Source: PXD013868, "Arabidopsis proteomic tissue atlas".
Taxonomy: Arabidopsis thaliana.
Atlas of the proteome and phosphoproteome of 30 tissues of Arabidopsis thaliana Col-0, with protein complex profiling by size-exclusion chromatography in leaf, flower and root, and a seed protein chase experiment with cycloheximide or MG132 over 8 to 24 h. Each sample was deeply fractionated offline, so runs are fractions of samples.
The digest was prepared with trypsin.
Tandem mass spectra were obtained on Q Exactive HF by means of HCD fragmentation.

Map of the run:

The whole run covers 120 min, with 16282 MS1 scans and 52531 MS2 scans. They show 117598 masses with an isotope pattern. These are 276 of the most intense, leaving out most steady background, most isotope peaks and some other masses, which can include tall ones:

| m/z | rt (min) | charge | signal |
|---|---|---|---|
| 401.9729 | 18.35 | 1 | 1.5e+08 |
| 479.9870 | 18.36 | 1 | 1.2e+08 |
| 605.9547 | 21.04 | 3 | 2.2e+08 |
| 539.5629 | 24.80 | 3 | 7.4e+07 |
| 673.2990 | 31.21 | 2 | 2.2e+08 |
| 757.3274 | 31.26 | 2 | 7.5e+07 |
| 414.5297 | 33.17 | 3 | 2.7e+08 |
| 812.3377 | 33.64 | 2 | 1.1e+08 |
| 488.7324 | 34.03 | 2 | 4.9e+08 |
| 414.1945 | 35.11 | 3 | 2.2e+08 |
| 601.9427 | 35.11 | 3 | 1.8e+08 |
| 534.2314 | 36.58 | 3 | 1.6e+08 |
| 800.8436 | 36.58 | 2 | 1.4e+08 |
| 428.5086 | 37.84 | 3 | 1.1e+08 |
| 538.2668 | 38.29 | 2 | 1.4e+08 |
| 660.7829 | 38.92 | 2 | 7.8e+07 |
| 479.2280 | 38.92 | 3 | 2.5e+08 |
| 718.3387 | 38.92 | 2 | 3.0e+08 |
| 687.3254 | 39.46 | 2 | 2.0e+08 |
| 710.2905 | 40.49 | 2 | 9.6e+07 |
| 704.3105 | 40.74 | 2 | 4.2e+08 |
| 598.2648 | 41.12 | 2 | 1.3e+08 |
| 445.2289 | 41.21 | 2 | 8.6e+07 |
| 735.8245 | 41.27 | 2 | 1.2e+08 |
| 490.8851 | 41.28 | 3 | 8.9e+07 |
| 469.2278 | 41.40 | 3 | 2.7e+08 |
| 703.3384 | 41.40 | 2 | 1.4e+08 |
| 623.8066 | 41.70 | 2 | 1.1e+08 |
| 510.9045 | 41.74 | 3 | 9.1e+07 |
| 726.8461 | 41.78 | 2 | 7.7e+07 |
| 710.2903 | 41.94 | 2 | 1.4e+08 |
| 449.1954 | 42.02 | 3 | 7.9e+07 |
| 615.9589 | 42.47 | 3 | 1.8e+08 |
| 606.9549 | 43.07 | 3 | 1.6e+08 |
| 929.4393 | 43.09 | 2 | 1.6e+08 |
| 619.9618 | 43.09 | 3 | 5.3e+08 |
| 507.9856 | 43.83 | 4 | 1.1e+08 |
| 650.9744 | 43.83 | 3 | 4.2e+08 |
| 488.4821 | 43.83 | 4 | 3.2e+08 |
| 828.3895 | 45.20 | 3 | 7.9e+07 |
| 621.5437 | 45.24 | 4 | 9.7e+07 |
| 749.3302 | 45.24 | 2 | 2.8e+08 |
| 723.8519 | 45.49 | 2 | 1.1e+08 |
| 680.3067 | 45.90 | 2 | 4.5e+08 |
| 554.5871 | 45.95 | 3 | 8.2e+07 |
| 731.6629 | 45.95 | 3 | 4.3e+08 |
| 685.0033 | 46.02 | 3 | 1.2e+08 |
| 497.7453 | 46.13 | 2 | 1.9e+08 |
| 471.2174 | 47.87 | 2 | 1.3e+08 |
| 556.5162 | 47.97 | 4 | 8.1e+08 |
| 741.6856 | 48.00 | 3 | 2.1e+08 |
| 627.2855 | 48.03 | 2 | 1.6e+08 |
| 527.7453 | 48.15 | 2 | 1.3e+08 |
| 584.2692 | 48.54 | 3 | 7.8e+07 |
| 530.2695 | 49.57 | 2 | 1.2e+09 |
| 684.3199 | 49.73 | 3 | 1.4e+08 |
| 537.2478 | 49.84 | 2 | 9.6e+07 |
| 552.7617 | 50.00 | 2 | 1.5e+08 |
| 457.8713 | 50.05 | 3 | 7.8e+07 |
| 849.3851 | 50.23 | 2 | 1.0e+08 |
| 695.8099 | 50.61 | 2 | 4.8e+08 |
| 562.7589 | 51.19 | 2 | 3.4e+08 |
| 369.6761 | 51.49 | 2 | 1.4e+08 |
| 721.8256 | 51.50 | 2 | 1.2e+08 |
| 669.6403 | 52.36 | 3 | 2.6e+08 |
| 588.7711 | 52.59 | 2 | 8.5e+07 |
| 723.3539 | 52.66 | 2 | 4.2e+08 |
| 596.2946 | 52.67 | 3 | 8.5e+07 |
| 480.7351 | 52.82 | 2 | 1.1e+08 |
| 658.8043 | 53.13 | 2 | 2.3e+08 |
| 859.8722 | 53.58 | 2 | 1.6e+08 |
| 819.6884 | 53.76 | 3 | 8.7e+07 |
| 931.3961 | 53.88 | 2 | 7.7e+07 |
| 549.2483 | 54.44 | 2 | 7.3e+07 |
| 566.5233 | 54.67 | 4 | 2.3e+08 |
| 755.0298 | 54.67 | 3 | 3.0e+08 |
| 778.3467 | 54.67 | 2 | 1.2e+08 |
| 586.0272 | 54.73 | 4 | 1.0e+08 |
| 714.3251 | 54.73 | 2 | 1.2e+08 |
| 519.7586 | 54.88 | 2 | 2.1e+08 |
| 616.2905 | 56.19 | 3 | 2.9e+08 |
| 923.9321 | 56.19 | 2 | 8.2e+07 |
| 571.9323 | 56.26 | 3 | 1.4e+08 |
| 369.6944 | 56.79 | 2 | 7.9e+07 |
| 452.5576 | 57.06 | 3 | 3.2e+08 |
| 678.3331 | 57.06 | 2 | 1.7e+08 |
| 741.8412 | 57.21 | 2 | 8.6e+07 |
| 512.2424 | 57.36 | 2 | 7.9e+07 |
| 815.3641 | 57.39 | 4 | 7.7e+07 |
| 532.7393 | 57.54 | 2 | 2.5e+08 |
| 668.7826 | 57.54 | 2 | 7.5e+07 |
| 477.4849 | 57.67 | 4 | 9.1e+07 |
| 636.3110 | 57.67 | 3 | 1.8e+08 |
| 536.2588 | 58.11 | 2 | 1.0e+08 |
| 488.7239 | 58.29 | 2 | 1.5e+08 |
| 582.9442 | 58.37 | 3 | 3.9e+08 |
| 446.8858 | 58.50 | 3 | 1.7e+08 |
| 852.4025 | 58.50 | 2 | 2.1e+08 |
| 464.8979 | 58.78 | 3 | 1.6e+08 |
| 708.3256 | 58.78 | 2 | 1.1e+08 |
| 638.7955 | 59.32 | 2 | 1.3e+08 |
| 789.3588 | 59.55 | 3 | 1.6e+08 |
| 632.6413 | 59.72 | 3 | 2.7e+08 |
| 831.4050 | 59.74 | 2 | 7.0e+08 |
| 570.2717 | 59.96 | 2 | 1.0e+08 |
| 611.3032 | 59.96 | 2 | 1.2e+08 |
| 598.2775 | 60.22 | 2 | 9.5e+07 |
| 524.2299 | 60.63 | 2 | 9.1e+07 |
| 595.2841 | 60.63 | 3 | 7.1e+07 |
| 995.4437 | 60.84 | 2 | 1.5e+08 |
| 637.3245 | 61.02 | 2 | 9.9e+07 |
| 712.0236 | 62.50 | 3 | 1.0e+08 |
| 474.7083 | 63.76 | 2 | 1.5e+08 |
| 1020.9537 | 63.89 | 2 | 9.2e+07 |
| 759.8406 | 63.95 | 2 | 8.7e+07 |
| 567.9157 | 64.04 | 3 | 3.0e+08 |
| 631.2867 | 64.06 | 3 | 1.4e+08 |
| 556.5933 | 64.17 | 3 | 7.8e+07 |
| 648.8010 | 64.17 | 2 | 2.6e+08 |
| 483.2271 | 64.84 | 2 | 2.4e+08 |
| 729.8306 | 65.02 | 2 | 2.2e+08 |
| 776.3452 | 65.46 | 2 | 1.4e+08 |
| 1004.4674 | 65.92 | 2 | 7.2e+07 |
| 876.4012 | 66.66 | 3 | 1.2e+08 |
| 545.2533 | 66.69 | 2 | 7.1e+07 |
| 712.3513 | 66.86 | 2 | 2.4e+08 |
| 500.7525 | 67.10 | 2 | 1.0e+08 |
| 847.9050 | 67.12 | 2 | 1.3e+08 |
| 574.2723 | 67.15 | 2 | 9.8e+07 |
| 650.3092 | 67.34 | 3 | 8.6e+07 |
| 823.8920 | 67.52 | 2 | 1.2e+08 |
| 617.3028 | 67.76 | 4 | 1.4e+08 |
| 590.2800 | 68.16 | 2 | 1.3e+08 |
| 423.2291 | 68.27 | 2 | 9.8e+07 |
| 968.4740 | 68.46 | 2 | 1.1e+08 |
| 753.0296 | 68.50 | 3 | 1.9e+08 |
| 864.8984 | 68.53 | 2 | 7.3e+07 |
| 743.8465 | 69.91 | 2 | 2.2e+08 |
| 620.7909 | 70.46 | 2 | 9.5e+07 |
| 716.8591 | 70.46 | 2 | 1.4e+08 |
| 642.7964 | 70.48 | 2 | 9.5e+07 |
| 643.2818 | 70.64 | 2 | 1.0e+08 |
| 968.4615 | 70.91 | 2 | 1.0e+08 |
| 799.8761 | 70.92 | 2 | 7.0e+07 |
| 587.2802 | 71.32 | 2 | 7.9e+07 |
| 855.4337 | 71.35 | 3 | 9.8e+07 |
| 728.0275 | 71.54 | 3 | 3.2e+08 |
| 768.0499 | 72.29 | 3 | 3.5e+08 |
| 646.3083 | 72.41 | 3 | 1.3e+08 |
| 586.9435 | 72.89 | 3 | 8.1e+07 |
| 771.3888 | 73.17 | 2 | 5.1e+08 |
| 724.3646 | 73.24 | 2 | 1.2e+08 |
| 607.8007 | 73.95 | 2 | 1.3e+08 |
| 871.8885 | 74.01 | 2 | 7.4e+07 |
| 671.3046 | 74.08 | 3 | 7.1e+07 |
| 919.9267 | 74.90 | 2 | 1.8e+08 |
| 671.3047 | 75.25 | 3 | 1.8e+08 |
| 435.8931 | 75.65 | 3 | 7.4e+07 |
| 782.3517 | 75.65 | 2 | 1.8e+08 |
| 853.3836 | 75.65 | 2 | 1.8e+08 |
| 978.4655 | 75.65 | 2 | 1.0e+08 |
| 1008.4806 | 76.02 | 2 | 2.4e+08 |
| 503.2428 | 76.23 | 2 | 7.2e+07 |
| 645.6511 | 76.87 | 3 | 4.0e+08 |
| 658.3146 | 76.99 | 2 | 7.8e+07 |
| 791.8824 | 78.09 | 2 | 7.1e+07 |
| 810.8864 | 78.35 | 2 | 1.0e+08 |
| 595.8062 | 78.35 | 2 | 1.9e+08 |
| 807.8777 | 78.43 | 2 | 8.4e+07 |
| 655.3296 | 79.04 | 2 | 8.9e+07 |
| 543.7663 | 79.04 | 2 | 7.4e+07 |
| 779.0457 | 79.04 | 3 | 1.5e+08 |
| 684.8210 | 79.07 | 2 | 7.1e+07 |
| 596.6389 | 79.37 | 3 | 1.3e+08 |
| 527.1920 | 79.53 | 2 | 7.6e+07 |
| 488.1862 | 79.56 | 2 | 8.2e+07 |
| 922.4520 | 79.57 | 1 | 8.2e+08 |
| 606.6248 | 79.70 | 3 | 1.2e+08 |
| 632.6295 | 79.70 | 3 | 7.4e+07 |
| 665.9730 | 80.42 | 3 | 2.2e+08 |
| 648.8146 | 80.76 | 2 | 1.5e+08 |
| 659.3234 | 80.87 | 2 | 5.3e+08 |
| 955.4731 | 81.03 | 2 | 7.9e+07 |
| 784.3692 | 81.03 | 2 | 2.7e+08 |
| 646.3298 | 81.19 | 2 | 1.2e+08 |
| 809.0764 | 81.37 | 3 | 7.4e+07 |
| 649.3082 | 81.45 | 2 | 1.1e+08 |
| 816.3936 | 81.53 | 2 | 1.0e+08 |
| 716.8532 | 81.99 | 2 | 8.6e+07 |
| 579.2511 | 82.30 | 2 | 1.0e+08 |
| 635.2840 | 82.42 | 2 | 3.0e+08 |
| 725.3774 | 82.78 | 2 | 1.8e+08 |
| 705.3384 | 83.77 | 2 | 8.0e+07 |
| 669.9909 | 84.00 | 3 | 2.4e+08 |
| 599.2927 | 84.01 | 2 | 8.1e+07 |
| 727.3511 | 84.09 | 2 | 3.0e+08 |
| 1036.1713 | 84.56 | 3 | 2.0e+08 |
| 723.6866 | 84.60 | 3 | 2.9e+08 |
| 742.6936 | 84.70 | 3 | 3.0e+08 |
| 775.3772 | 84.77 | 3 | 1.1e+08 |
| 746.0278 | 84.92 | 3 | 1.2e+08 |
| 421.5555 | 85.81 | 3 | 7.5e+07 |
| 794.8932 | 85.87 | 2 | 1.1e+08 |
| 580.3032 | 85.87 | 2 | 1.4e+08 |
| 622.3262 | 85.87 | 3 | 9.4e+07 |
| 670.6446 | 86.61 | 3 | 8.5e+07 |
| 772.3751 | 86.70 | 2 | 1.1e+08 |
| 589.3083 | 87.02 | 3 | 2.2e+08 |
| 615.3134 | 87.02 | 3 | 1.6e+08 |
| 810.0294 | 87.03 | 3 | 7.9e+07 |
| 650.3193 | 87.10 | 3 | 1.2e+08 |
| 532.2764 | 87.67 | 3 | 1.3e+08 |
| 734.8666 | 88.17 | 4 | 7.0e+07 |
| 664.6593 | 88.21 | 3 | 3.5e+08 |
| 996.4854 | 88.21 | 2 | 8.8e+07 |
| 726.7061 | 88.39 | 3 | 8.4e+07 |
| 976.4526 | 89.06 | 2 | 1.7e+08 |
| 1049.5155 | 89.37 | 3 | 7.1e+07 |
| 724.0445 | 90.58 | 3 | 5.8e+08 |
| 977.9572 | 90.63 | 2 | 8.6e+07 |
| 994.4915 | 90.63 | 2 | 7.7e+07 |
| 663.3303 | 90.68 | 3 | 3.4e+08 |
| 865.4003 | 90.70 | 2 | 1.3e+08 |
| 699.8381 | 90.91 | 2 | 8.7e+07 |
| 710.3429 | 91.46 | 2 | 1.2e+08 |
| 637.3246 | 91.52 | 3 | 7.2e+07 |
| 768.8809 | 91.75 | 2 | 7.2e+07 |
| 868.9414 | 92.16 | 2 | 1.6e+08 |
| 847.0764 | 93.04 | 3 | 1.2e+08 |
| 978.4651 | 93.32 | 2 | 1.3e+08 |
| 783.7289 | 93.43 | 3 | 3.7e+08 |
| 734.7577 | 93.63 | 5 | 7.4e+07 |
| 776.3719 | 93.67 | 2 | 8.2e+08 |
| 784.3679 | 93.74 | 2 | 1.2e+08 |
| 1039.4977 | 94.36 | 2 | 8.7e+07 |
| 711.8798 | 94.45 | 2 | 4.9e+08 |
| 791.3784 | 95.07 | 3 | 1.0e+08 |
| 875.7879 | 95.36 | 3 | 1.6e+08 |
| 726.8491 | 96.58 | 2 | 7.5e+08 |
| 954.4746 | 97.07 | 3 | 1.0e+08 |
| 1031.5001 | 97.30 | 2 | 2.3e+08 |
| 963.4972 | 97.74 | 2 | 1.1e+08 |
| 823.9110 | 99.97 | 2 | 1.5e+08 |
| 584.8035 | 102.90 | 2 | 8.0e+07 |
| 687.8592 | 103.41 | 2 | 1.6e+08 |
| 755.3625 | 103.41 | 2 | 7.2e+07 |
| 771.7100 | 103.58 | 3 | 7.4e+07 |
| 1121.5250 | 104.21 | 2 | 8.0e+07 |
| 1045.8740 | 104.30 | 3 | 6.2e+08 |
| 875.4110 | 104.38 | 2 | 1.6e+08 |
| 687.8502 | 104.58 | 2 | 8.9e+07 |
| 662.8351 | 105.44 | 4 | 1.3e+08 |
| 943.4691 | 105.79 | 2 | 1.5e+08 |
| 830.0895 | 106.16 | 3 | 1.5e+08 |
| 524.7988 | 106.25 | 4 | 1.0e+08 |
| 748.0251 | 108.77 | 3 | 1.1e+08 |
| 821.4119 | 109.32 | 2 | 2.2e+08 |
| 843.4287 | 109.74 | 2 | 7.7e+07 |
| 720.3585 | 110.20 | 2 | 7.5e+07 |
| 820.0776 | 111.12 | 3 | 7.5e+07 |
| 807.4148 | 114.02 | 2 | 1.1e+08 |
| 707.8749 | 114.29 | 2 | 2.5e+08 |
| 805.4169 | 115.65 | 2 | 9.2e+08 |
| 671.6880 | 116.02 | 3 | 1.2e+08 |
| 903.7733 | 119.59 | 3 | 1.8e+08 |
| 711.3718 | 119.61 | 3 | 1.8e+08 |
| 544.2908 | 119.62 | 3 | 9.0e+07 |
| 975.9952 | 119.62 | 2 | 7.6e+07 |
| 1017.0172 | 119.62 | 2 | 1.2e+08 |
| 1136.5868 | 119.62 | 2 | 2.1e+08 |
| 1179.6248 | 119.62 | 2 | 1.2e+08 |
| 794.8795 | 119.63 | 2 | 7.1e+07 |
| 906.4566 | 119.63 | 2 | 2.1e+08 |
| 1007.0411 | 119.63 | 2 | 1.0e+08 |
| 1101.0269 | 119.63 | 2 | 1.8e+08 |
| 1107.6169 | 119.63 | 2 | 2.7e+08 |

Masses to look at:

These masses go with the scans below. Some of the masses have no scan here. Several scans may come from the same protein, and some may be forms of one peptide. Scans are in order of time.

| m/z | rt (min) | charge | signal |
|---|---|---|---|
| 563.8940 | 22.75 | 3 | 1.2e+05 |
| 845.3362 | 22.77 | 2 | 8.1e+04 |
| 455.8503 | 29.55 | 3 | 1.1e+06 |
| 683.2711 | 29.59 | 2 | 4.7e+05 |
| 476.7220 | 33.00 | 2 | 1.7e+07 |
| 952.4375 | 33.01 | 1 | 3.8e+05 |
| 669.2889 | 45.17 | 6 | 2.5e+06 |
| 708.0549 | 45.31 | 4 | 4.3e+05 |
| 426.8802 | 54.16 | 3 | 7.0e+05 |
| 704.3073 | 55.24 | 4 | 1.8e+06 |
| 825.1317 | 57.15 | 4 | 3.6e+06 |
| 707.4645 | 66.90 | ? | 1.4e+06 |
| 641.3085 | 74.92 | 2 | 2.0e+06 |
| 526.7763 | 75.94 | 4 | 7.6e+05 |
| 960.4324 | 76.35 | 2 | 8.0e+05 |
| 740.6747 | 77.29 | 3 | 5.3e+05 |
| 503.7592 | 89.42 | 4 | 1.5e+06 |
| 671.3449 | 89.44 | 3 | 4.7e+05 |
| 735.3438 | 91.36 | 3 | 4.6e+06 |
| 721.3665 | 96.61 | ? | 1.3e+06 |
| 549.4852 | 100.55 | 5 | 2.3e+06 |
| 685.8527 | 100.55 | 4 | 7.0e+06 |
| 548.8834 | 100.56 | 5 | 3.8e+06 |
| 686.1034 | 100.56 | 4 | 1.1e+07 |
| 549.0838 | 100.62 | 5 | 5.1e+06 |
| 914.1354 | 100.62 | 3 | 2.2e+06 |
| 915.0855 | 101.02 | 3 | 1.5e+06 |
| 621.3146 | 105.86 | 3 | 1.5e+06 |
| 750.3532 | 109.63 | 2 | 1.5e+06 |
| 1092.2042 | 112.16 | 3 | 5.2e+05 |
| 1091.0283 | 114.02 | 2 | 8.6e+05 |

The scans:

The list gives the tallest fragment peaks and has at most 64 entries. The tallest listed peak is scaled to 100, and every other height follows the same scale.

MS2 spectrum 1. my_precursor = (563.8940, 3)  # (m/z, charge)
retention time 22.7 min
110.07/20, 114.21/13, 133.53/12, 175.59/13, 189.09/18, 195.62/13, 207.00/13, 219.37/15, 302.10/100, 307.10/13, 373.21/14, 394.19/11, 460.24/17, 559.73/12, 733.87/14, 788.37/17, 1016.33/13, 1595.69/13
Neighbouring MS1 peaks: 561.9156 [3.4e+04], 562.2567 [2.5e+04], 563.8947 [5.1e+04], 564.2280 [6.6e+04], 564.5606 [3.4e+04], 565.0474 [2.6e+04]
Plausible peptides:
* DTSHDC(+57.02)DANVDSPEK, probable
From: 18S pre-ribosomal assembly protein gar2-like protein (C24_LOCUS7296, A0A5S9WX87)
Explained peaks: immonium H 110.07, a2 189.09, y3 373.21, y4 460.24, y7 788.37, b9 1016.33

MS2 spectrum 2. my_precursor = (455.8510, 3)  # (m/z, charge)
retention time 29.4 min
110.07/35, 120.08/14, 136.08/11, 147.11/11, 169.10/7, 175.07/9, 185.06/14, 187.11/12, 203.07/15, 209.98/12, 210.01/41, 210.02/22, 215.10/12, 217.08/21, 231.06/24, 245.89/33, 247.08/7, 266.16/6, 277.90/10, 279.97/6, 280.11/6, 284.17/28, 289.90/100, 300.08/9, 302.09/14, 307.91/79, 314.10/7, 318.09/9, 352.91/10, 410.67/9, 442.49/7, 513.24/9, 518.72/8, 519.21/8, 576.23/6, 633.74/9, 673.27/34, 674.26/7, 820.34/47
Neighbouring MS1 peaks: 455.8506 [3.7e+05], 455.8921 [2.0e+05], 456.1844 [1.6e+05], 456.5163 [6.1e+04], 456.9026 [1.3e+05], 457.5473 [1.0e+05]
Plausible peptides:
* VDDSEFC(+57.02)NDHK, secure
From: 18S pre-ribosomal assembly protein gar2-like protein (C24_LOCUS7296, A0A5S9WX87)
Explained peaks: immonium H 110.07, immonium F 120.08, y1 147.11, a2 187.11, b2 215.10, y2-H2O 266.16, y2 284.17, DDS-H2O internal 300.08, DDS internal 318.09, y6²⁺ 410.67, y4 513.24, y8²⁺ 518.72, y9²⁺ 576.23, y10²⁺ 633.74, y5 673.27, y6 820.34

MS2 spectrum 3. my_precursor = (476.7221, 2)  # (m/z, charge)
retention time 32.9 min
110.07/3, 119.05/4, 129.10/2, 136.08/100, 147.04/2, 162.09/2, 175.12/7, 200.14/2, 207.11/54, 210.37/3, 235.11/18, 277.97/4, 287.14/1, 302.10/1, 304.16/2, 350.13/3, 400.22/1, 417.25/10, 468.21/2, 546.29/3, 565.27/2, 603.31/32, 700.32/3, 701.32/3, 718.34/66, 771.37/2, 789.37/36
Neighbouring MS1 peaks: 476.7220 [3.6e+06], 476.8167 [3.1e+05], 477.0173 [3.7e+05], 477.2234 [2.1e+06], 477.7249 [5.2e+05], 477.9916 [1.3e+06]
Plausible peptides:
* YADGELER, secure
From: RNA-binding protein BRN2 (BRN2, Q8GZ26) (or a close relative)
Explained peaks: immonium Y 136.08, y1 175.12, a2 207.11, b2 235.11, y2-NH3 287.14, DGE internal 302.10, y2 304.16, b3 350.13, y3-NH3 400.22, y3 417.25, parent-NH3²⁺ 468.21, y4 546.29, y5 603.31, y6-H2O 700.32, y6-NH3 701.32, y6 718.34, y7-H2O 771.37, y7 789.37

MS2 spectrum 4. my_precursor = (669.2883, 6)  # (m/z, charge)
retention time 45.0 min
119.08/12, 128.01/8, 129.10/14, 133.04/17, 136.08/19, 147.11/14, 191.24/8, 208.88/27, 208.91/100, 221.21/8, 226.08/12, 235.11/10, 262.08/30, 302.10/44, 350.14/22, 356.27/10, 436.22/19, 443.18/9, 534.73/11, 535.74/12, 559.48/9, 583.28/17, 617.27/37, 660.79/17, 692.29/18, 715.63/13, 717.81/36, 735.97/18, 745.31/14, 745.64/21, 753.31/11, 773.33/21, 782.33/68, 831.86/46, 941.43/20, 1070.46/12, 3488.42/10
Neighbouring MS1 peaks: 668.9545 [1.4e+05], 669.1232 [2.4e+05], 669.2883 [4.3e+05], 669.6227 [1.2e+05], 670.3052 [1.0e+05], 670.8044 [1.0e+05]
Plausible peptides:
* TC(+57.02)NEPEKPETENHHQQNC(+57.02)LVENSYEDDKFSSSR with an M+2 precursor, outside chance
* TC(+57.02)N(+0.98)EPEKPETENHHQQNC(+57.02)LVENSYEDDKFSSSR with an M+1 precursor, outside chance
* TC(+57.02)NEPEKPETEN(+0.98)HHQQNC(+57.02)LVENSYEDDKFSSSR with an M+1 precursor, outside chance
* TC(+57.02)NEPEKPETENHHQQN(+0.98)C(+57.02)LVENSYEDDKFSSSR with an M+1 precursor, outside chance
The 1 Da shift has two readings: isotope or deamidation.
From: 18S pre-ribosomal assembly protein gar2-like protein (C24_LOCUS7296, A0A5S9WX87), if the peptide is right
Explained peaks for the first candidate: immonium C(cam) 133.04, immonium Y 136.08, FS internal 235.11, b2 262.08, y4 436.22, b9-NH3²⁺ 534.73, y9²⁺ 535.74, y5 583.28, y10²⁺ 617.27, y11²⁺ 660.79, y12²⁺ 717.81, b18³⁺ 745.31, b18³⁺ isotope 745.64, y13-H2O²⁺ 773.33, y13²⁺ 782.33, y14²⁺ 831.86, y8 941.43, y9 1070.46

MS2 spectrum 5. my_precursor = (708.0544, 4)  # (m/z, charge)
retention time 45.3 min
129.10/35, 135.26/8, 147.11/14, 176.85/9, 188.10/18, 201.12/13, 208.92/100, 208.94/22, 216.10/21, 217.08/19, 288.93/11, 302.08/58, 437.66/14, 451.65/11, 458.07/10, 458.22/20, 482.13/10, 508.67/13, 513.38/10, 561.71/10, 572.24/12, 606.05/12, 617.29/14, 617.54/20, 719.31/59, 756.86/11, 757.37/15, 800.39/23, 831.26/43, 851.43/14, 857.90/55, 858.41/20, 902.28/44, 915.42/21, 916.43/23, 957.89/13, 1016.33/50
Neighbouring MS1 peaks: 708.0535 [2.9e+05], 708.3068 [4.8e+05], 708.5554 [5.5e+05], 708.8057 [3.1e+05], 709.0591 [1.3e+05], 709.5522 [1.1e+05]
Plausible peptides:
* DTSHDC(+57.02)DANVDSPEKKDPVFYM(+15.99)DK, probable
From: 18S pre-ribosomal assembly protein gar2-like protein (C24_LOCUS7296, A0A5S9WX87)
Explained peaks: y1-H2O 129.10, y1 147.11, b2 217.08, b8²⁺ 451.65, y7²⁺ 458.22, b9²⁺ 508.67, y4 572.24, y5 719.31, y12²⁺ 756.86, y12²⁺ isotope 757.37, y13²⁺ 800.39, b7 831.26, y7-CH4SO 851.43, y14²⁺ 857.90, b8 902.28, y7 915.42, y7 isotope 916.43, b17²⁺ 957.89, b9 1016.33

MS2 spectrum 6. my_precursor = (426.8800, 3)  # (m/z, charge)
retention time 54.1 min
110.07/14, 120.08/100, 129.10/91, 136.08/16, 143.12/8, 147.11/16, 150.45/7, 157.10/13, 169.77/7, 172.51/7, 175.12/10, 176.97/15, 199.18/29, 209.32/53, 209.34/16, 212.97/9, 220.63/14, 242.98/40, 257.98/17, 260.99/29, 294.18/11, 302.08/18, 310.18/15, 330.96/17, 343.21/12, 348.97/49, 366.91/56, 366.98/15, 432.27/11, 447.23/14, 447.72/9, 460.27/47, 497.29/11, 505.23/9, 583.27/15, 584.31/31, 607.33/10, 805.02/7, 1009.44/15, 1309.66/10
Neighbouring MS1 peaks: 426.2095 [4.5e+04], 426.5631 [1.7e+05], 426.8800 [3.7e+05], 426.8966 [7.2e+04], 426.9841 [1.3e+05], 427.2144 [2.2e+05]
Plausible peptides:
* LGVDFYHHYK, secure
From: Probable inactive beta-glucosidase 25 (BGLU25, O82772)
Explained peaks: immonium H 110.07, immonium F 120.08, y1-H2O 129.10, immonium Y 136.08, a2 143.12, y1 147.11, y2 310.18, y3 447.23, y6²⁺ 447.72, y7²⁺ 505.23, y9²⁺ 583.27

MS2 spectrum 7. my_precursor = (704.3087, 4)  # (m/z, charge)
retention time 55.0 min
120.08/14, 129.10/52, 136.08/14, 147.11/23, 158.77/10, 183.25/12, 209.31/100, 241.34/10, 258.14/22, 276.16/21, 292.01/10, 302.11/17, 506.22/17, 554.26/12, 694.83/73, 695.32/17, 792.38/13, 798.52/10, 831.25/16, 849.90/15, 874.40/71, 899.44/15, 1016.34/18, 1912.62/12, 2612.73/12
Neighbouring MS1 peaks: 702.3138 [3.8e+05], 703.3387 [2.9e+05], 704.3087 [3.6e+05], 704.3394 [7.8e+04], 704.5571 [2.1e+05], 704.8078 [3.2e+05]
Plausible peptides:
* DTSHDC(+57.02)DANVDSPEKKDPVFYMDK with an M+1 precursor, probable
From: 18S pre-ribosomal assembly protein gar2-like protein (C24_LOCUS7296, A0A5S9WX87)
Explained peaks: immonium F 120.08, y1-H2O 129.10, immonium Y 136.08, y1 147.11, y13²⁺ 792.38, b7 831.25, y14²⁺ 849.90, y7 899.44, b9 1016.34

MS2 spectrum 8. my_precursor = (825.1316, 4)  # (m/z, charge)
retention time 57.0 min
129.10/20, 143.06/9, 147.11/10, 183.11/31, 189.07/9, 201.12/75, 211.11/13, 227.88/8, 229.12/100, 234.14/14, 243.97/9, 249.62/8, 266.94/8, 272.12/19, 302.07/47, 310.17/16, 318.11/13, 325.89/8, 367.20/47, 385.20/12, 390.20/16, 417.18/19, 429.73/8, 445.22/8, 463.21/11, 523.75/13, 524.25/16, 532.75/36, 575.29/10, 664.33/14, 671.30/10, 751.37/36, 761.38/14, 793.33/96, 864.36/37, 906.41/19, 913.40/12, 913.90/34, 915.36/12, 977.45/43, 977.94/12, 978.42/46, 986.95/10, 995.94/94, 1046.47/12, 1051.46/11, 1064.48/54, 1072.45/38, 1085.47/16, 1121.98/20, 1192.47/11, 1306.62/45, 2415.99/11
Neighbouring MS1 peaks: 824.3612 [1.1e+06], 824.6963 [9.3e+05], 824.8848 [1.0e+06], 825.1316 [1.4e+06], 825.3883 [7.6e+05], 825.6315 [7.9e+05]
Plausible peptides:
* ASPTHGLSPSEIEPDENSKDEVAISQDNDSK with an M+1 precursor, probable
From: 18S pre-ribosomal assembly protein gar2-like protein (C24_LOCUS7296, A0A5S9WX87)
Explained peaks: y1-H2O 129.10, y1 147.11, y2 234.14, SPS internal 272.12, LSPS internal 385.20, y4 463.21, b11-H2O²⁺ 523.75, b11-H2O²⁺ isotope 524.25, b11²⁺ 532.75, b7 664.33, b8 751.37, y7 793.33, y8 906.41, y9 977.45, y18-H2O²⁺ 986.95, y18²⁺ 995.94, b20²⁺ 1046.47, y19-H2O²⁺ 1051.46, b11 1064.48, b13 1306.62

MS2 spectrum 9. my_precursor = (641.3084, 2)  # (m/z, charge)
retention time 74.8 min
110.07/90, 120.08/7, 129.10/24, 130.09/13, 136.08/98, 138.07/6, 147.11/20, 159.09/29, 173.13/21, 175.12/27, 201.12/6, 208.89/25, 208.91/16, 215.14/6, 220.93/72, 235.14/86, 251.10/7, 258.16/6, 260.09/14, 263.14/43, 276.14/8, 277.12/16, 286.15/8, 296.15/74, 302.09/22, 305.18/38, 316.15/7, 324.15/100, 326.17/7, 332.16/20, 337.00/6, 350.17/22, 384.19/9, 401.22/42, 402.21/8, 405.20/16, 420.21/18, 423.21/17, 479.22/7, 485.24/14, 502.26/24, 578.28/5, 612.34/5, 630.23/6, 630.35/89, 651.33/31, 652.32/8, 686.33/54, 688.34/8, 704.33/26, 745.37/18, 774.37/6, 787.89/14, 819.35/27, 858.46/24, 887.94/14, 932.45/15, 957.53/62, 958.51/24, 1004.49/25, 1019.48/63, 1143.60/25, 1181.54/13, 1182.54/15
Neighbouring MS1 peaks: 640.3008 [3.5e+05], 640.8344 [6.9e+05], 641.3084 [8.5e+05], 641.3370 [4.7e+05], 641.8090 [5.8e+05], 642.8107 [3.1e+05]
Plausible peptides:
* VYSLDW(+15.99)TPER, probable
From: Guanine nucleotide-binding protein subunit beta (GB1, P49177)
Explained peaks: immonium Y 136.08, immonium W 159.09, y1 175.12, a2 235.14, b2 263.14, y2-H2O 286.15, SLD internal 316.15, b3-H2O 332.16, b3 350.17, y3-NH3 384.19, y3 401.22, YSLD internal 479.22, y4-NH3 485.24, y4 502.26, b5 578.28, y5-H2O 686.33, y5 704.33, y6 819.35, y7 932.45, y8 1019.48, y9 1182.54

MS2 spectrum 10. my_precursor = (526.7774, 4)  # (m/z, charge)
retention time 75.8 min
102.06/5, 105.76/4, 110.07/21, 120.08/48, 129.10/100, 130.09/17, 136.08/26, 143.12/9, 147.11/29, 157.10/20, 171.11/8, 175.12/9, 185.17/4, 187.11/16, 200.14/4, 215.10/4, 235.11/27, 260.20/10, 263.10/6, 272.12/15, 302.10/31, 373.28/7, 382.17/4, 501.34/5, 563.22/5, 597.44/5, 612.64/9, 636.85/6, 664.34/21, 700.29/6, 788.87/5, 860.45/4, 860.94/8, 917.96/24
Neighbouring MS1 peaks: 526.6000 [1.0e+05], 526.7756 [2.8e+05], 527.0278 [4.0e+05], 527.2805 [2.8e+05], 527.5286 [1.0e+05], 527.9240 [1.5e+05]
Compared with scan 6, the neutral mass is about 825.46 Da heavier. Recurring here: scan 6's y1. Moved by the same mass, divided by the ion's charge: that scan's y6²⁺ to 860.45 (y13²⁺ here), y7²⁺ to 917.96 (y14²⁺ here).
Plausible peptides:
* LGVDFYHHYKEDVQLLK, secure
From: Probable inactive beta-glucosidase 25 (BGLU25, O82772)
Explained peaks: immonium E 102.06, immonium H 110.07, immonium F 120.08, y1-H2O 129.10, y1-NH3 130.09, immonium Y 136.08, a2 143.12, y1 147.11, GV internal 157.10, b2 171.11, VD-CO internal 187.11, VD internal 215.10, DF-CO internal 235.11, y2 260.20, DF internal 263.10, GVD internal 272.12, y3 373.28, y4 501.34, y10²⁺ 636.85, y16³⁺ 664.34, y13²⁺ 860.45, y14²⁺ 917.96

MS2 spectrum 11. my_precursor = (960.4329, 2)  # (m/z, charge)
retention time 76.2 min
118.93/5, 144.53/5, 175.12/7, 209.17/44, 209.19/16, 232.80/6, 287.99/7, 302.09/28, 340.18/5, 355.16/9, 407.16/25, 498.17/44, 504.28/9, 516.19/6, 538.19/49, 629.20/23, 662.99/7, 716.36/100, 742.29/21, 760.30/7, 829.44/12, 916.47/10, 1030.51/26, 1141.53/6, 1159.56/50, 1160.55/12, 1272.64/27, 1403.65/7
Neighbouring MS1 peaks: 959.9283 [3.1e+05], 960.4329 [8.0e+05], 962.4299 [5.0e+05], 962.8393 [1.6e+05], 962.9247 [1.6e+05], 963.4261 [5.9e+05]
Plausible peptides:
* EPEC(+57.02)MIENSLPDESLR with an M+1 precursor, secure
From: AMSH-like ubiquitin thioesterase 1 (AMSH1, Q8VYB5)
Explained peaks: y1 175.12, b4-H2O 498.17, y4 504.28, b5-H2O 629.20, y6 716.36, b6-H2O 742.29, b6 760.30, y7 829.44, y8 916.47, y9 1030.51, y10 1159.56, y11 1272.64

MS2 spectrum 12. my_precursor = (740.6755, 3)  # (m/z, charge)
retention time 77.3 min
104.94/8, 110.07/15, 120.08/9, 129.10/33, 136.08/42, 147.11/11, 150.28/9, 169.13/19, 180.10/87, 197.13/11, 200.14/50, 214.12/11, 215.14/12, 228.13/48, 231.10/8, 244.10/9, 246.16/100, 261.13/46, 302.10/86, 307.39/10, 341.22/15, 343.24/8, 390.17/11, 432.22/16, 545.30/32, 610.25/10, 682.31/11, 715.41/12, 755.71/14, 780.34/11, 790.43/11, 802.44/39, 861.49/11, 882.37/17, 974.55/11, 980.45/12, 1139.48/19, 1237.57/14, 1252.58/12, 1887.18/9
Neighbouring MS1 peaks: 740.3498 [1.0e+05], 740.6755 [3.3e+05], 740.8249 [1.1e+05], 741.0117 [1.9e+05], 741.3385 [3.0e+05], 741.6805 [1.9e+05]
Plausible peptides:
* IM(+15.99)EIDDHIGC(+57.02)AM(+15.99)SGLIADAR, probable
From: Proteasome subunit alpha type-5-A (PAE1, O81149) (or a close relative)
Explained peaks: immonium H 110.07, b2-CH4SO 197.13, y2 246.16, b2 261.13, b3 390.17, y4 432.22, y5 545.30, y7 715.41, y8 802.44, y18²⁺ 980.45, y12 1237.57

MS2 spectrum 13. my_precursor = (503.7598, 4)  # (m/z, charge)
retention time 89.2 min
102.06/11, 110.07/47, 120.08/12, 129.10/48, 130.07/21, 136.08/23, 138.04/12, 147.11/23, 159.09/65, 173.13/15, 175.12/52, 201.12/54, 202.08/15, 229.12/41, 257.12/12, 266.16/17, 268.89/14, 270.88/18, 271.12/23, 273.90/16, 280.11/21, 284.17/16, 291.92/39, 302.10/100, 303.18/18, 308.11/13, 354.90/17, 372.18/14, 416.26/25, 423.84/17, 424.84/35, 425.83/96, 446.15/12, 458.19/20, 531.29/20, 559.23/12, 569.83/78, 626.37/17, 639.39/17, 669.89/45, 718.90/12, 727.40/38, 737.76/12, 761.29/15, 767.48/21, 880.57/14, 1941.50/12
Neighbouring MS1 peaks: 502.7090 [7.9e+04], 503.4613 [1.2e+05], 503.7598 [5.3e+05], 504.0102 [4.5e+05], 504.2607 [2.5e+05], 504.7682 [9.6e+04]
Plausible peptides:
* VENDTDSLEELKELLHK, secure
From: K(+) efflux antiporter 1, chloroplastic (KEA1, Q9ZTZ7)
Explained peaks: immonium E 102.06, immonium H 110.07, y1-H2O 129.10, y1 147.11, a2 201.12, b2 229.12, y2-H2O 266.16, y2 284.17, LEE internal 372.18, b4 458.19, b5 559.23, y9²⁺ 569.83, y10²⁺ 626.37, y5 639.39, y11²⁺ 669.89, y12-NH3²⁺ 718.90, y12²⁺ 727.40, b7 761.29, y6 767.48, y7 880.57

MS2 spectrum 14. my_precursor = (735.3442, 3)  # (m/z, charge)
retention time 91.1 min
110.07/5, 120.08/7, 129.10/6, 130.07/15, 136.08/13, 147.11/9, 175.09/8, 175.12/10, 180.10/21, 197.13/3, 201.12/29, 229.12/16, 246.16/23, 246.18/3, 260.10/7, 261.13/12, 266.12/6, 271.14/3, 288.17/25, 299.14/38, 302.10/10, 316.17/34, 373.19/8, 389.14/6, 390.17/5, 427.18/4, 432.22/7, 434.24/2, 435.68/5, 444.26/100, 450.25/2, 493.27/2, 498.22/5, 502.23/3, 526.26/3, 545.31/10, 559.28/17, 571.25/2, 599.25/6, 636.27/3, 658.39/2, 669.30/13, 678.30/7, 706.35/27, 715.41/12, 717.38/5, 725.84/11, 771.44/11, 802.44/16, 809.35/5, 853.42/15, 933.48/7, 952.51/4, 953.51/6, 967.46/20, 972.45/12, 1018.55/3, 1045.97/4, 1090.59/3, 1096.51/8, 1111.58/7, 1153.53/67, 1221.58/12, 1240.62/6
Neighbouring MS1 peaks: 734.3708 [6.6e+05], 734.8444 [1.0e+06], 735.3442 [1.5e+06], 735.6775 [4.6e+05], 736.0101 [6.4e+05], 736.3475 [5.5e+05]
Compared with scan 12, this peptide measures about 15.99 Da lighter. Recurring here: that scan's b2, b3, y2, y4, y5, y7 and y8. Shifted by that mass, divided by the ion's charge: scan 12's y12 to 1221.58, y18²⁺ to 972.45.
Plausible peptides:
* IM(+15.99)EIDDHIGC(+57.02)AMSGLIADAR, secure
From: Proteasome subunit alpha type-5-A (PAE1, O81149) (or a close relative)
Explained peaks: immonium H 110.07, y1 175.12, b2-CH4SO 197.13, y2 246.16, b2 261.13, b3 390.17, y4 432.22, b7²⁺ 435.68, y5 545.31, b11²⁺ 636.27, y6 658.39, y7 715.41, y8 802.44, y9 933.48, y18²⁺ 972.45, y19²⁺ 1045.97, y12 1221.58

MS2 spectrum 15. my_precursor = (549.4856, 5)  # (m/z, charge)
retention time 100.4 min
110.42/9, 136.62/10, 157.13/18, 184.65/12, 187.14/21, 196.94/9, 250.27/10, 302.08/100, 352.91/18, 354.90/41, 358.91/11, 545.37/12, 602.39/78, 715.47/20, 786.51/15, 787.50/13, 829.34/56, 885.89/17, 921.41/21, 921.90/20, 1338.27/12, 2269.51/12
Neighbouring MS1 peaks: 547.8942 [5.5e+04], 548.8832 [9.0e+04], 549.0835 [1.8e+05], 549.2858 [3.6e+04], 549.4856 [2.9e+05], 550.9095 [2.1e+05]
Plausible peptides:
* ATGDVHIDDHHTNEDIALAIGTALLK with an M+3 precursor, probable
From: Imidazoleglycerol-phosphate dehydratase 1, chloroplastic (HISN5A, P34047)
Explained peaks: y3²⁺ 187.14, y5 545.37, y6 602.39, y7 715.47, y8 786.51, b15²⁺ 829.34, b16²⁺ 885.89, b17²⁺ 921.41

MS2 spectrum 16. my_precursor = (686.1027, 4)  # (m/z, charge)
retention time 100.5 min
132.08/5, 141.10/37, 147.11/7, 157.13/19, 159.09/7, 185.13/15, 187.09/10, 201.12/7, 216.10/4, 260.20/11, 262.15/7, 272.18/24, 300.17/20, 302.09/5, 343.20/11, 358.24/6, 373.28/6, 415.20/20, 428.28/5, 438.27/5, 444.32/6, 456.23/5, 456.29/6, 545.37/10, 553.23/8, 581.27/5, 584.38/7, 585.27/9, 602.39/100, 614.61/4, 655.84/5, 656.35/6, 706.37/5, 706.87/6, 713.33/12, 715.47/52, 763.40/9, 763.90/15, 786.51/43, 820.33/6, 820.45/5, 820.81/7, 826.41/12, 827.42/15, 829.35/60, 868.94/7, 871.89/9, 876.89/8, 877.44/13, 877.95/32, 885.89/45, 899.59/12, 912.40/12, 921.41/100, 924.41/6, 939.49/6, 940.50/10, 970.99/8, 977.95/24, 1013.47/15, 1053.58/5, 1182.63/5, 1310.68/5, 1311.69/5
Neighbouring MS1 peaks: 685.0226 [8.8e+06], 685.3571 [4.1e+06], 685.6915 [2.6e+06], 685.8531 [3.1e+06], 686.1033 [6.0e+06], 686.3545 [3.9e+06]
Plausible peptides:
* ATGDVHIDDHHTNEDIALAIGTALLK with an M+1 precursor, secure
From: Imidazoleglycerol-phosphate dehydratase 1, chloroplastic (HISN5A, P34047)
Explained peaks: y1 147.11, IA-CO internal 157.13, IA internal 185.13, TN internal 216.10, y2 260.20, AIGT internal 343.20, y7²⁺ 358.24, y3 373.28, y4 444.32, y5 545.37, b15³⁺ 553.23, b6 581.27, y6-H2O 584.38, y6 602.39, b17³⁺ 614.61, y7 715.47, y8 786.51, b15²⁺ 829.35, b16-H2O²⁺ 876.89, b16²⁺ 885.89, y9 899.59, b17-H2O²⁺ 912.40, b17²⁺ 921.41, b9 924.41, b18²⁺ 977.95, b19²⁺ 1013.47

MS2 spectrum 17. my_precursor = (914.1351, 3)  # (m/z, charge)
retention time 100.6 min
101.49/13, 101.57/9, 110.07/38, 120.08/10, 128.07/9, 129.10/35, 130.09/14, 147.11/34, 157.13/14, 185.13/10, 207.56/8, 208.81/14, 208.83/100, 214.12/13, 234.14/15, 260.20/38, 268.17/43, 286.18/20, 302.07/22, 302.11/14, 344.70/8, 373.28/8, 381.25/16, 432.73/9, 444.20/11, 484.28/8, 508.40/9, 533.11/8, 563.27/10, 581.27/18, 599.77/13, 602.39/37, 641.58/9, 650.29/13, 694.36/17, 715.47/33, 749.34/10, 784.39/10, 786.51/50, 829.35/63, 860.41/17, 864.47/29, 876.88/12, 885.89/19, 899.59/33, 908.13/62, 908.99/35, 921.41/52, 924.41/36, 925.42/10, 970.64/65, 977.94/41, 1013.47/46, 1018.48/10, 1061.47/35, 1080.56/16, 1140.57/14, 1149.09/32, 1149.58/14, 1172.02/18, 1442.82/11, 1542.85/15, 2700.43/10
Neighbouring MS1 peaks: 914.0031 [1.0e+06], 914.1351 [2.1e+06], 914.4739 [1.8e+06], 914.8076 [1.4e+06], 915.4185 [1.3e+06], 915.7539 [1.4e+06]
Plausible peptides:
* ATGDVHIDDHHTNEDIALAIGTALLK, secure
From: Imidazoleglycerol-phosphate dehydratase 1, chloroplastic (HISN5A, P34047)
Explained peaks: immonium H 110.07, y1-H2O 129.10, y1-NH3 130.09, y1 147.11, IA-CO internal 157.13, IA internal 185.13, y2 260.20, TAL-H2O internal 268.17, TAL internal 286.18, y3 373.28, b5 444.20, b6-H2O 563.27, b6 581.27, b11²⁺ 599.77, y6 602.39, b12²⁺ 650.29, b7 694.36, y7 715.47, y8 786.51, b15²⁺ 829.35, b16-H2O²⁺ 876.88, b16²⁺ 885.89, y9 899.59, parent-H2O³⁺ 908.13, y17²⁺ 908.99, b17²⁺ 921.41, b9 924.41, y10 970.64, b18²⁺ 977.94, b19²⁺ 1013.47, b10 1061.47, y20²⁺ 1080.56, y21-NH3²⁺ 1140.57, y21²⁺ 1149.09, y15 1542.85

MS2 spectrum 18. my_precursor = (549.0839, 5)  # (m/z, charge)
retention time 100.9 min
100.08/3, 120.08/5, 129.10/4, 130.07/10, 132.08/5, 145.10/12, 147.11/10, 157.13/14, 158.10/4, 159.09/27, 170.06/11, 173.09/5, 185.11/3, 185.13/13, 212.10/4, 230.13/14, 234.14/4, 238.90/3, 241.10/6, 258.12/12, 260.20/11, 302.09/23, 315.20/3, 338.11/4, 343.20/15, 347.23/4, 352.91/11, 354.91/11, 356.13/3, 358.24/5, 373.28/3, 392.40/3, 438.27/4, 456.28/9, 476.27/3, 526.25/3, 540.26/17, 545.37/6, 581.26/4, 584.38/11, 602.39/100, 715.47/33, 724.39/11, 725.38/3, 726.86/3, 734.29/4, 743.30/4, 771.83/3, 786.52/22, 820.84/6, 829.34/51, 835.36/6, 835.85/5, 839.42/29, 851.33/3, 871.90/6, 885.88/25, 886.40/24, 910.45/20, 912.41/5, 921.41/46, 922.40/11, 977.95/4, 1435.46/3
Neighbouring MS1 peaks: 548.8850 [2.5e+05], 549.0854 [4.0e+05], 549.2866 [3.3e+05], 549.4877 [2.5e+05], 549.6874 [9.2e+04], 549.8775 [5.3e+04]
Plausible peptides:
* ATGDVHIDDHHTNEDIALAIGTALLK with an M+1 precursor, secure
From: Imidazoleglycerol-phosphate dehydratase 1, chloroplastic (HISN5A, P34047)
Explained peaks: y1-H2O 129.10, a2 145.10, y1 147.11, IA-CO internal 157.13, b2 173.09, IA internal 185.13, b3-H2O 212.10, y2 260.20, AIGT internal 343.20, y7²⁺ 358.24, y3 373.28, y5 545.37, b6 581.26, y6-H2O 584.38, y6 602.39, y7 715.47, b14²⁺ 771.83, y8 786.52, b15-NH3²⁺ 820.84, b15²⁺ 829.34, b16²⁺ 885.88, b17-H2O²⁺ 912.41, b17²⁺ 921.41, b18²⁺ 977.95

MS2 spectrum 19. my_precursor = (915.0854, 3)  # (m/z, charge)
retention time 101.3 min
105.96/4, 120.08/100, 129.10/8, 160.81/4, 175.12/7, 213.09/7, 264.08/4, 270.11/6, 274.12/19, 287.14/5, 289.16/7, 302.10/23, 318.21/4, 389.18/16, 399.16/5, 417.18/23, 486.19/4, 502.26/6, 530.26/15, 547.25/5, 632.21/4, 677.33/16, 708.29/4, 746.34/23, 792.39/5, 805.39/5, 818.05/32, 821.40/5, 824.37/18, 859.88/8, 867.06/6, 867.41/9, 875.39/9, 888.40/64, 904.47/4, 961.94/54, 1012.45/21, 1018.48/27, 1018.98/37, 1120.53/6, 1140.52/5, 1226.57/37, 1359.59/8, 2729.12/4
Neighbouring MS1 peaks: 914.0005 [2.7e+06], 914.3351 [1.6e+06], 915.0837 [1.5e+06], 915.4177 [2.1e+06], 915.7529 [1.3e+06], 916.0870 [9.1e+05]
Plausible peptides:
* GSFPDGFLFGATTSAFQHEGAAEEGGR, secure
From: Probable inactive beta-glucosidase 25 (BGLU25, O82772)
Explained peaks: immonium F 120.08, y1 175.12, PD internal 213.09, PDG internal 270.11, b3-H2O 274.12, y3 289.16, b4 389.18, FPDG internal 417.18, b5-H2O 486.19, PDGFL internal 530.26, y5 547.25, PDGFLF internal 677.33, b7 708.29, y8 746.34, y24³⁺ 818.05, y16²⁺ 824.37, y17²⁺ 859.88, y25³⁺ 867.06, y9 875.39, y18²⁺ 888.40, y19²⁺ 961.94, y10 1012.45, y20²⁺ 1018.48, b20-H2O²⁺ 1018.98, y22²⁺ 1120.53, y11 1140.52, y24²⁺ 1226.57

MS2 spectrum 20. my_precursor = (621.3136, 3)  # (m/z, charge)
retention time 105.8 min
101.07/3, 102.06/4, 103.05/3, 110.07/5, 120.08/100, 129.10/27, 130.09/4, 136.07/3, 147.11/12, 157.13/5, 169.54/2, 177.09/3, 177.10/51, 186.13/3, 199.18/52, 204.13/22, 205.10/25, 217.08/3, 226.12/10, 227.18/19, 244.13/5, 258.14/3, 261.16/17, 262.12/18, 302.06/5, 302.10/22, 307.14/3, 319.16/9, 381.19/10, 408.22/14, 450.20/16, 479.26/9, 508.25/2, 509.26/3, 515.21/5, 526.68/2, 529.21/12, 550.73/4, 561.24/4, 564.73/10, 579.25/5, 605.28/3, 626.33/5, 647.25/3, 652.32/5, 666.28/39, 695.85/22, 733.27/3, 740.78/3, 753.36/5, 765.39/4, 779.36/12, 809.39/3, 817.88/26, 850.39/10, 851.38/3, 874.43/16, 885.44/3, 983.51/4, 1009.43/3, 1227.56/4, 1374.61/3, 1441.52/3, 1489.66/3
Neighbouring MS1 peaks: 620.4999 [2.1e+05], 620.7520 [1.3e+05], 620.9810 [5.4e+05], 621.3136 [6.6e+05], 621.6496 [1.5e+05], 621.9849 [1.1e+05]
Plausible peptides:
* ILEDFRDFAQFAFNK with an M+1 precursor, secure
From: Probable inactive beta-glucosidase 25 (BGLU25, O82772)
Explained peaks: immonium Q 101.07, immonium E 102.06, immonium F 120.08, y1-H2O 129.10, y1-NH3 130.09, y1 147.11, a2 199.18, b2 227.18, y2-NH3 244.13, y2 261.16, FN internal 262.12, y3 408.22, y4 479.26, y5 626.33, y11²⁺ 695.85, y12²⁺ 753.36, y13²⁺ 817.88, y14²⁺ 874.43

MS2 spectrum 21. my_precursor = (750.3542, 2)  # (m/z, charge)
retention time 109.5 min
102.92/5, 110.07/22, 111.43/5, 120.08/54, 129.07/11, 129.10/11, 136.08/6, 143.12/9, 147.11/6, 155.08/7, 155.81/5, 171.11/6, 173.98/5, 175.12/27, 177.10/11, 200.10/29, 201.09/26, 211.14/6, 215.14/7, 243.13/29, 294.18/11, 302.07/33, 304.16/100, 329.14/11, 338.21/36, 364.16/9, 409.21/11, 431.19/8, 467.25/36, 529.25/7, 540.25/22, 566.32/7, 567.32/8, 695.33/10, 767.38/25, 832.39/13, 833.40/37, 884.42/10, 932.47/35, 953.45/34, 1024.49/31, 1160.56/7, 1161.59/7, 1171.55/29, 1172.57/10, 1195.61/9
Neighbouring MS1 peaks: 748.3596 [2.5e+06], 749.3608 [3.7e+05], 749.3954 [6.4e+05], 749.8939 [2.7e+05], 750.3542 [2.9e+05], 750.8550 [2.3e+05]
Plausible peptides:
* GAAEFAWNIMDFK, secure
From: Outer envelope pore protein 21B, chloroplastic (OEP21B, Q9FPG2)
Explained peaks: immonium F 120.08, b2 129.07, y1-H2O 129.10, y1 147.11, b3 200.10, y2 294.18, b4 329.14, y3 409.21, y4 540.25, y6 767.38, y7 953.45, y8 1024.49, y9 1171.55

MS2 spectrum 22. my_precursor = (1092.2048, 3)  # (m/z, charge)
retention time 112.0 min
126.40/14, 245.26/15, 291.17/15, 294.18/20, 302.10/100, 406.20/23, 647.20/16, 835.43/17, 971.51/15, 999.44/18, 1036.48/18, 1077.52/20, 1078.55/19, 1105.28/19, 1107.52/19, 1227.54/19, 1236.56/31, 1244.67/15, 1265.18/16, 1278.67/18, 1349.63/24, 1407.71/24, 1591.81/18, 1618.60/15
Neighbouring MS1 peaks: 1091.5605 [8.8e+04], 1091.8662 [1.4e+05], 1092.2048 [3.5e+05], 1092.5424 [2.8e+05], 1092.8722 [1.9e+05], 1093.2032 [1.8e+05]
Plausible peptides:
* RQGNVDEAEEVLNQTQILEAQIM(+15.99)EIDSGK with an M+1 precursor, probable
From: Uncharacterized protein T13M11.5 (T13M11.5, Q9SYA5)
Explained peaks: y3 291.17, y4 406.20, b9 999.44, y9 1036.48, y10 1107.52, b11 1227.54, y11 1236.56, y12 1349.63

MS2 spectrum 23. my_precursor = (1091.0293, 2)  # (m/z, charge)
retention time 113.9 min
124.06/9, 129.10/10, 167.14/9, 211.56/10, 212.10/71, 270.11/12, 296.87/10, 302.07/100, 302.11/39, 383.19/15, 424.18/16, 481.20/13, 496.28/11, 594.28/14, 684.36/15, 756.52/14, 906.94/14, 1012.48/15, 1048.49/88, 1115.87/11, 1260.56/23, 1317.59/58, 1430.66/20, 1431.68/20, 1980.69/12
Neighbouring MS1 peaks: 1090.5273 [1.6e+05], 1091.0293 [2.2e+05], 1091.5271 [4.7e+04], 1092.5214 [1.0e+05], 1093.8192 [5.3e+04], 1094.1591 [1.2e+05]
Plausible peptides:
* GVPNPDGIIGPDPFYFGFDR with an M+1 precursor, probable
From: Non-specific phospholipase C1 (NPC1, Q8L7Y9)
Explained peaks: a2 129.10, PDG internal 270.11, PDGI internal 383.19, PNPD internal 424.18, PNPDG internal 481.20, PDGII internal 496.28, y16²⁺ 906.94, y18²⁺ 1012.48, y8 1048.49, y10 1260.56, y11 1317.59, y12 1430.66

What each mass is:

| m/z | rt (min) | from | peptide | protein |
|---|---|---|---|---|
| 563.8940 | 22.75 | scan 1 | DTSHDC(+57.02)DANVDSPEK | 18S pre-ribosomal assembly protein gar2-like protein (A0A5S9WX87) |
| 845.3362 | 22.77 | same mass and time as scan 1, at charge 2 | DTSHDC(+57.02)DANVDSPEK | 18S pre-ribosomal assembly protein gar2-like protein (A0A5S9WX87) |
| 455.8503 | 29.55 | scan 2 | VDDSEFC(+57.02)NDHK | 18S pre-ribosomal assembly protein gar2-like protein (A0A5S9WX87) |
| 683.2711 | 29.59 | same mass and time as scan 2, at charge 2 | VDDSEFC(+57.02)NDHK | 18S pre-ribosomal assembly protein gar2-like protein (A0A5S9WX87) |
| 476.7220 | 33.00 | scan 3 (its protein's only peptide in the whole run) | YADGELER | BRN2 (or a close relative) (rests on one peptide) |
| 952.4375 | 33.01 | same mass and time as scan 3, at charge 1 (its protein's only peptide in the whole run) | YADGELER | BRN2 (or a close relative) (rests on one peptide) |
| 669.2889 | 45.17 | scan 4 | TC(+57.02)NEPEKPETENHHQQNC(+57.02)LVENSYEDDKFSSSR with an M+2 precursor (only a guess) | 18S pre-ribosomal assembly protein gar2-like protein (A0A5S9WX87), if the peptide is right |
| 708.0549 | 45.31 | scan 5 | DTSHDC(+57.02)DANVDSPEKKDPVFYM(+15.99)DK | 18S pre-ribosomal assembly protein gar2-like protein (A0A5S9WX87) |
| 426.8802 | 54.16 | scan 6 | LGVDFYHHYK | BGLU25 |
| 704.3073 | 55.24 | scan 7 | DTSHDC(+57.02)DANVDSPEKKDPVFYMDK with an M+1 precursor | 18S pre-ribosomal assembly protein gar2-like protein (A0A5S9WX87) |
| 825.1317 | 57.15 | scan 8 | ASPTHGLSPSEIEPDENSKDEVAISQDNDSK with an M+1 precursor | 18S pre-ribosomal assembly protein gar2-like protein (A0A5S9WX87) |
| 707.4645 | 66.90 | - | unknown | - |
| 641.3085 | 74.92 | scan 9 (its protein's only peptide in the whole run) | VYSLDW(+15.99)TPER | GB1 (rests on one peptide) |
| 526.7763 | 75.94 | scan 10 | LGVDFYHHYKEDVQLLK | BGLU25 |
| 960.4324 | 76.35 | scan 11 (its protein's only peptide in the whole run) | EPEC(+57.02)MIENSLPDESLR with an M+1 precursor | AMSH1 (rests on one peptide) |
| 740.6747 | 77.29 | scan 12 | IM(+15.99)EIDDHIGC(+57.02)AM(+15.99)SGLIADAR | PAE1 (or a close relative) |
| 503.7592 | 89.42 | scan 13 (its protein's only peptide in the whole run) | VENDTDSLEELKELLHK | KEA1 (rests on one peptide) |
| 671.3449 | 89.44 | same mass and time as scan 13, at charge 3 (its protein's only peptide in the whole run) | VENDTDSLEELKELLHK | KEA1 (rests on one peptide) |
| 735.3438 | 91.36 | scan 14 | IM(+15.99)EIDDHIGC(+57.02)AMSGLIADAR | PAE1 (or a close relative) |
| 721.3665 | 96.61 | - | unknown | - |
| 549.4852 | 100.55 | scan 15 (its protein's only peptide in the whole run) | ATGDVHIDDHHTNEDIALAIGTALLK with an M+3 precursor | HISN5A (rests on one peptide) |
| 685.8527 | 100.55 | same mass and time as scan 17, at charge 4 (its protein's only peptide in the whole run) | ATGDVHIDDHHTNEDIALAIGTALLK | HISN5A (rests on one peptide) |
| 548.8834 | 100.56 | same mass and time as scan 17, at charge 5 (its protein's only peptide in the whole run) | ATGDVHIDDHHTNEDIALAIGTALLK | HISN5A (rests on one peptide) |
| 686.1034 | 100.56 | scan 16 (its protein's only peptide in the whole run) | ATGDVHIDDHHTNEDIALAIGTALLK with an M+1 precursor | HISN5A (rests on one peptide) |
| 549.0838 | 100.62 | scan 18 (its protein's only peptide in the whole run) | ATGDVHIDDHHTNEDIALAIGTALLK with an M+1 precursor | HISN5A (rests on one peptide) |
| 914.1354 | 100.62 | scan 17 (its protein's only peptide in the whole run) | ATGDVHIDDHHTNEDIALAIGTALLK | HISN5A (rests on one peptide) |
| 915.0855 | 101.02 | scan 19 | GSFPDGFLFGATTSAFQHEGAAEEGGR | BGLU25 |
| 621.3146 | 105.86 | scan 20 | ILEDFRDFAQFAFNK with an M+1 precursor | BGLU25 |
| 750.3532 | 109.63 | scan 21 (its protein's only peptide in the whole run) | GAAEFAWNIMDFK | OEP21B (rests on one peptide) |
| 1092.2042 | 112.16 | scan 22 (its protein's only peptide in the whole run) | RQGNVDEAEEVLNQTQILEAQIM(+15.99)EIDSGK with an M+1 precursor | T13M11.5 (rests on one peptide) |
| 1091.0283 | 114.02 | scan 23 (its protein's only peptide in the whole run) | GVPNPDGIIGPDPFYFGFDR with an M+1 precursor | NPC1 (rests on one peptide) |

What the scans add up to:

- Scans 1, 2, 5, 7 and 8: 4 peptides of 18S pre-ribosomal assembly protein gar2-like protein (C24_LOCUS7296, A0A5S9WX87). These scans cover residues 70-93, 169-179 and 215-245 of its 439 residues. Scan 4 may belong here too.
- Scans 6, 10, 19 and 20: 4 peptides of Probable inactive beta-glucosidase 25 (BGLU25, O82772). These scans cover residues 37-63, 87-103 and 176-190 of its 531 residues.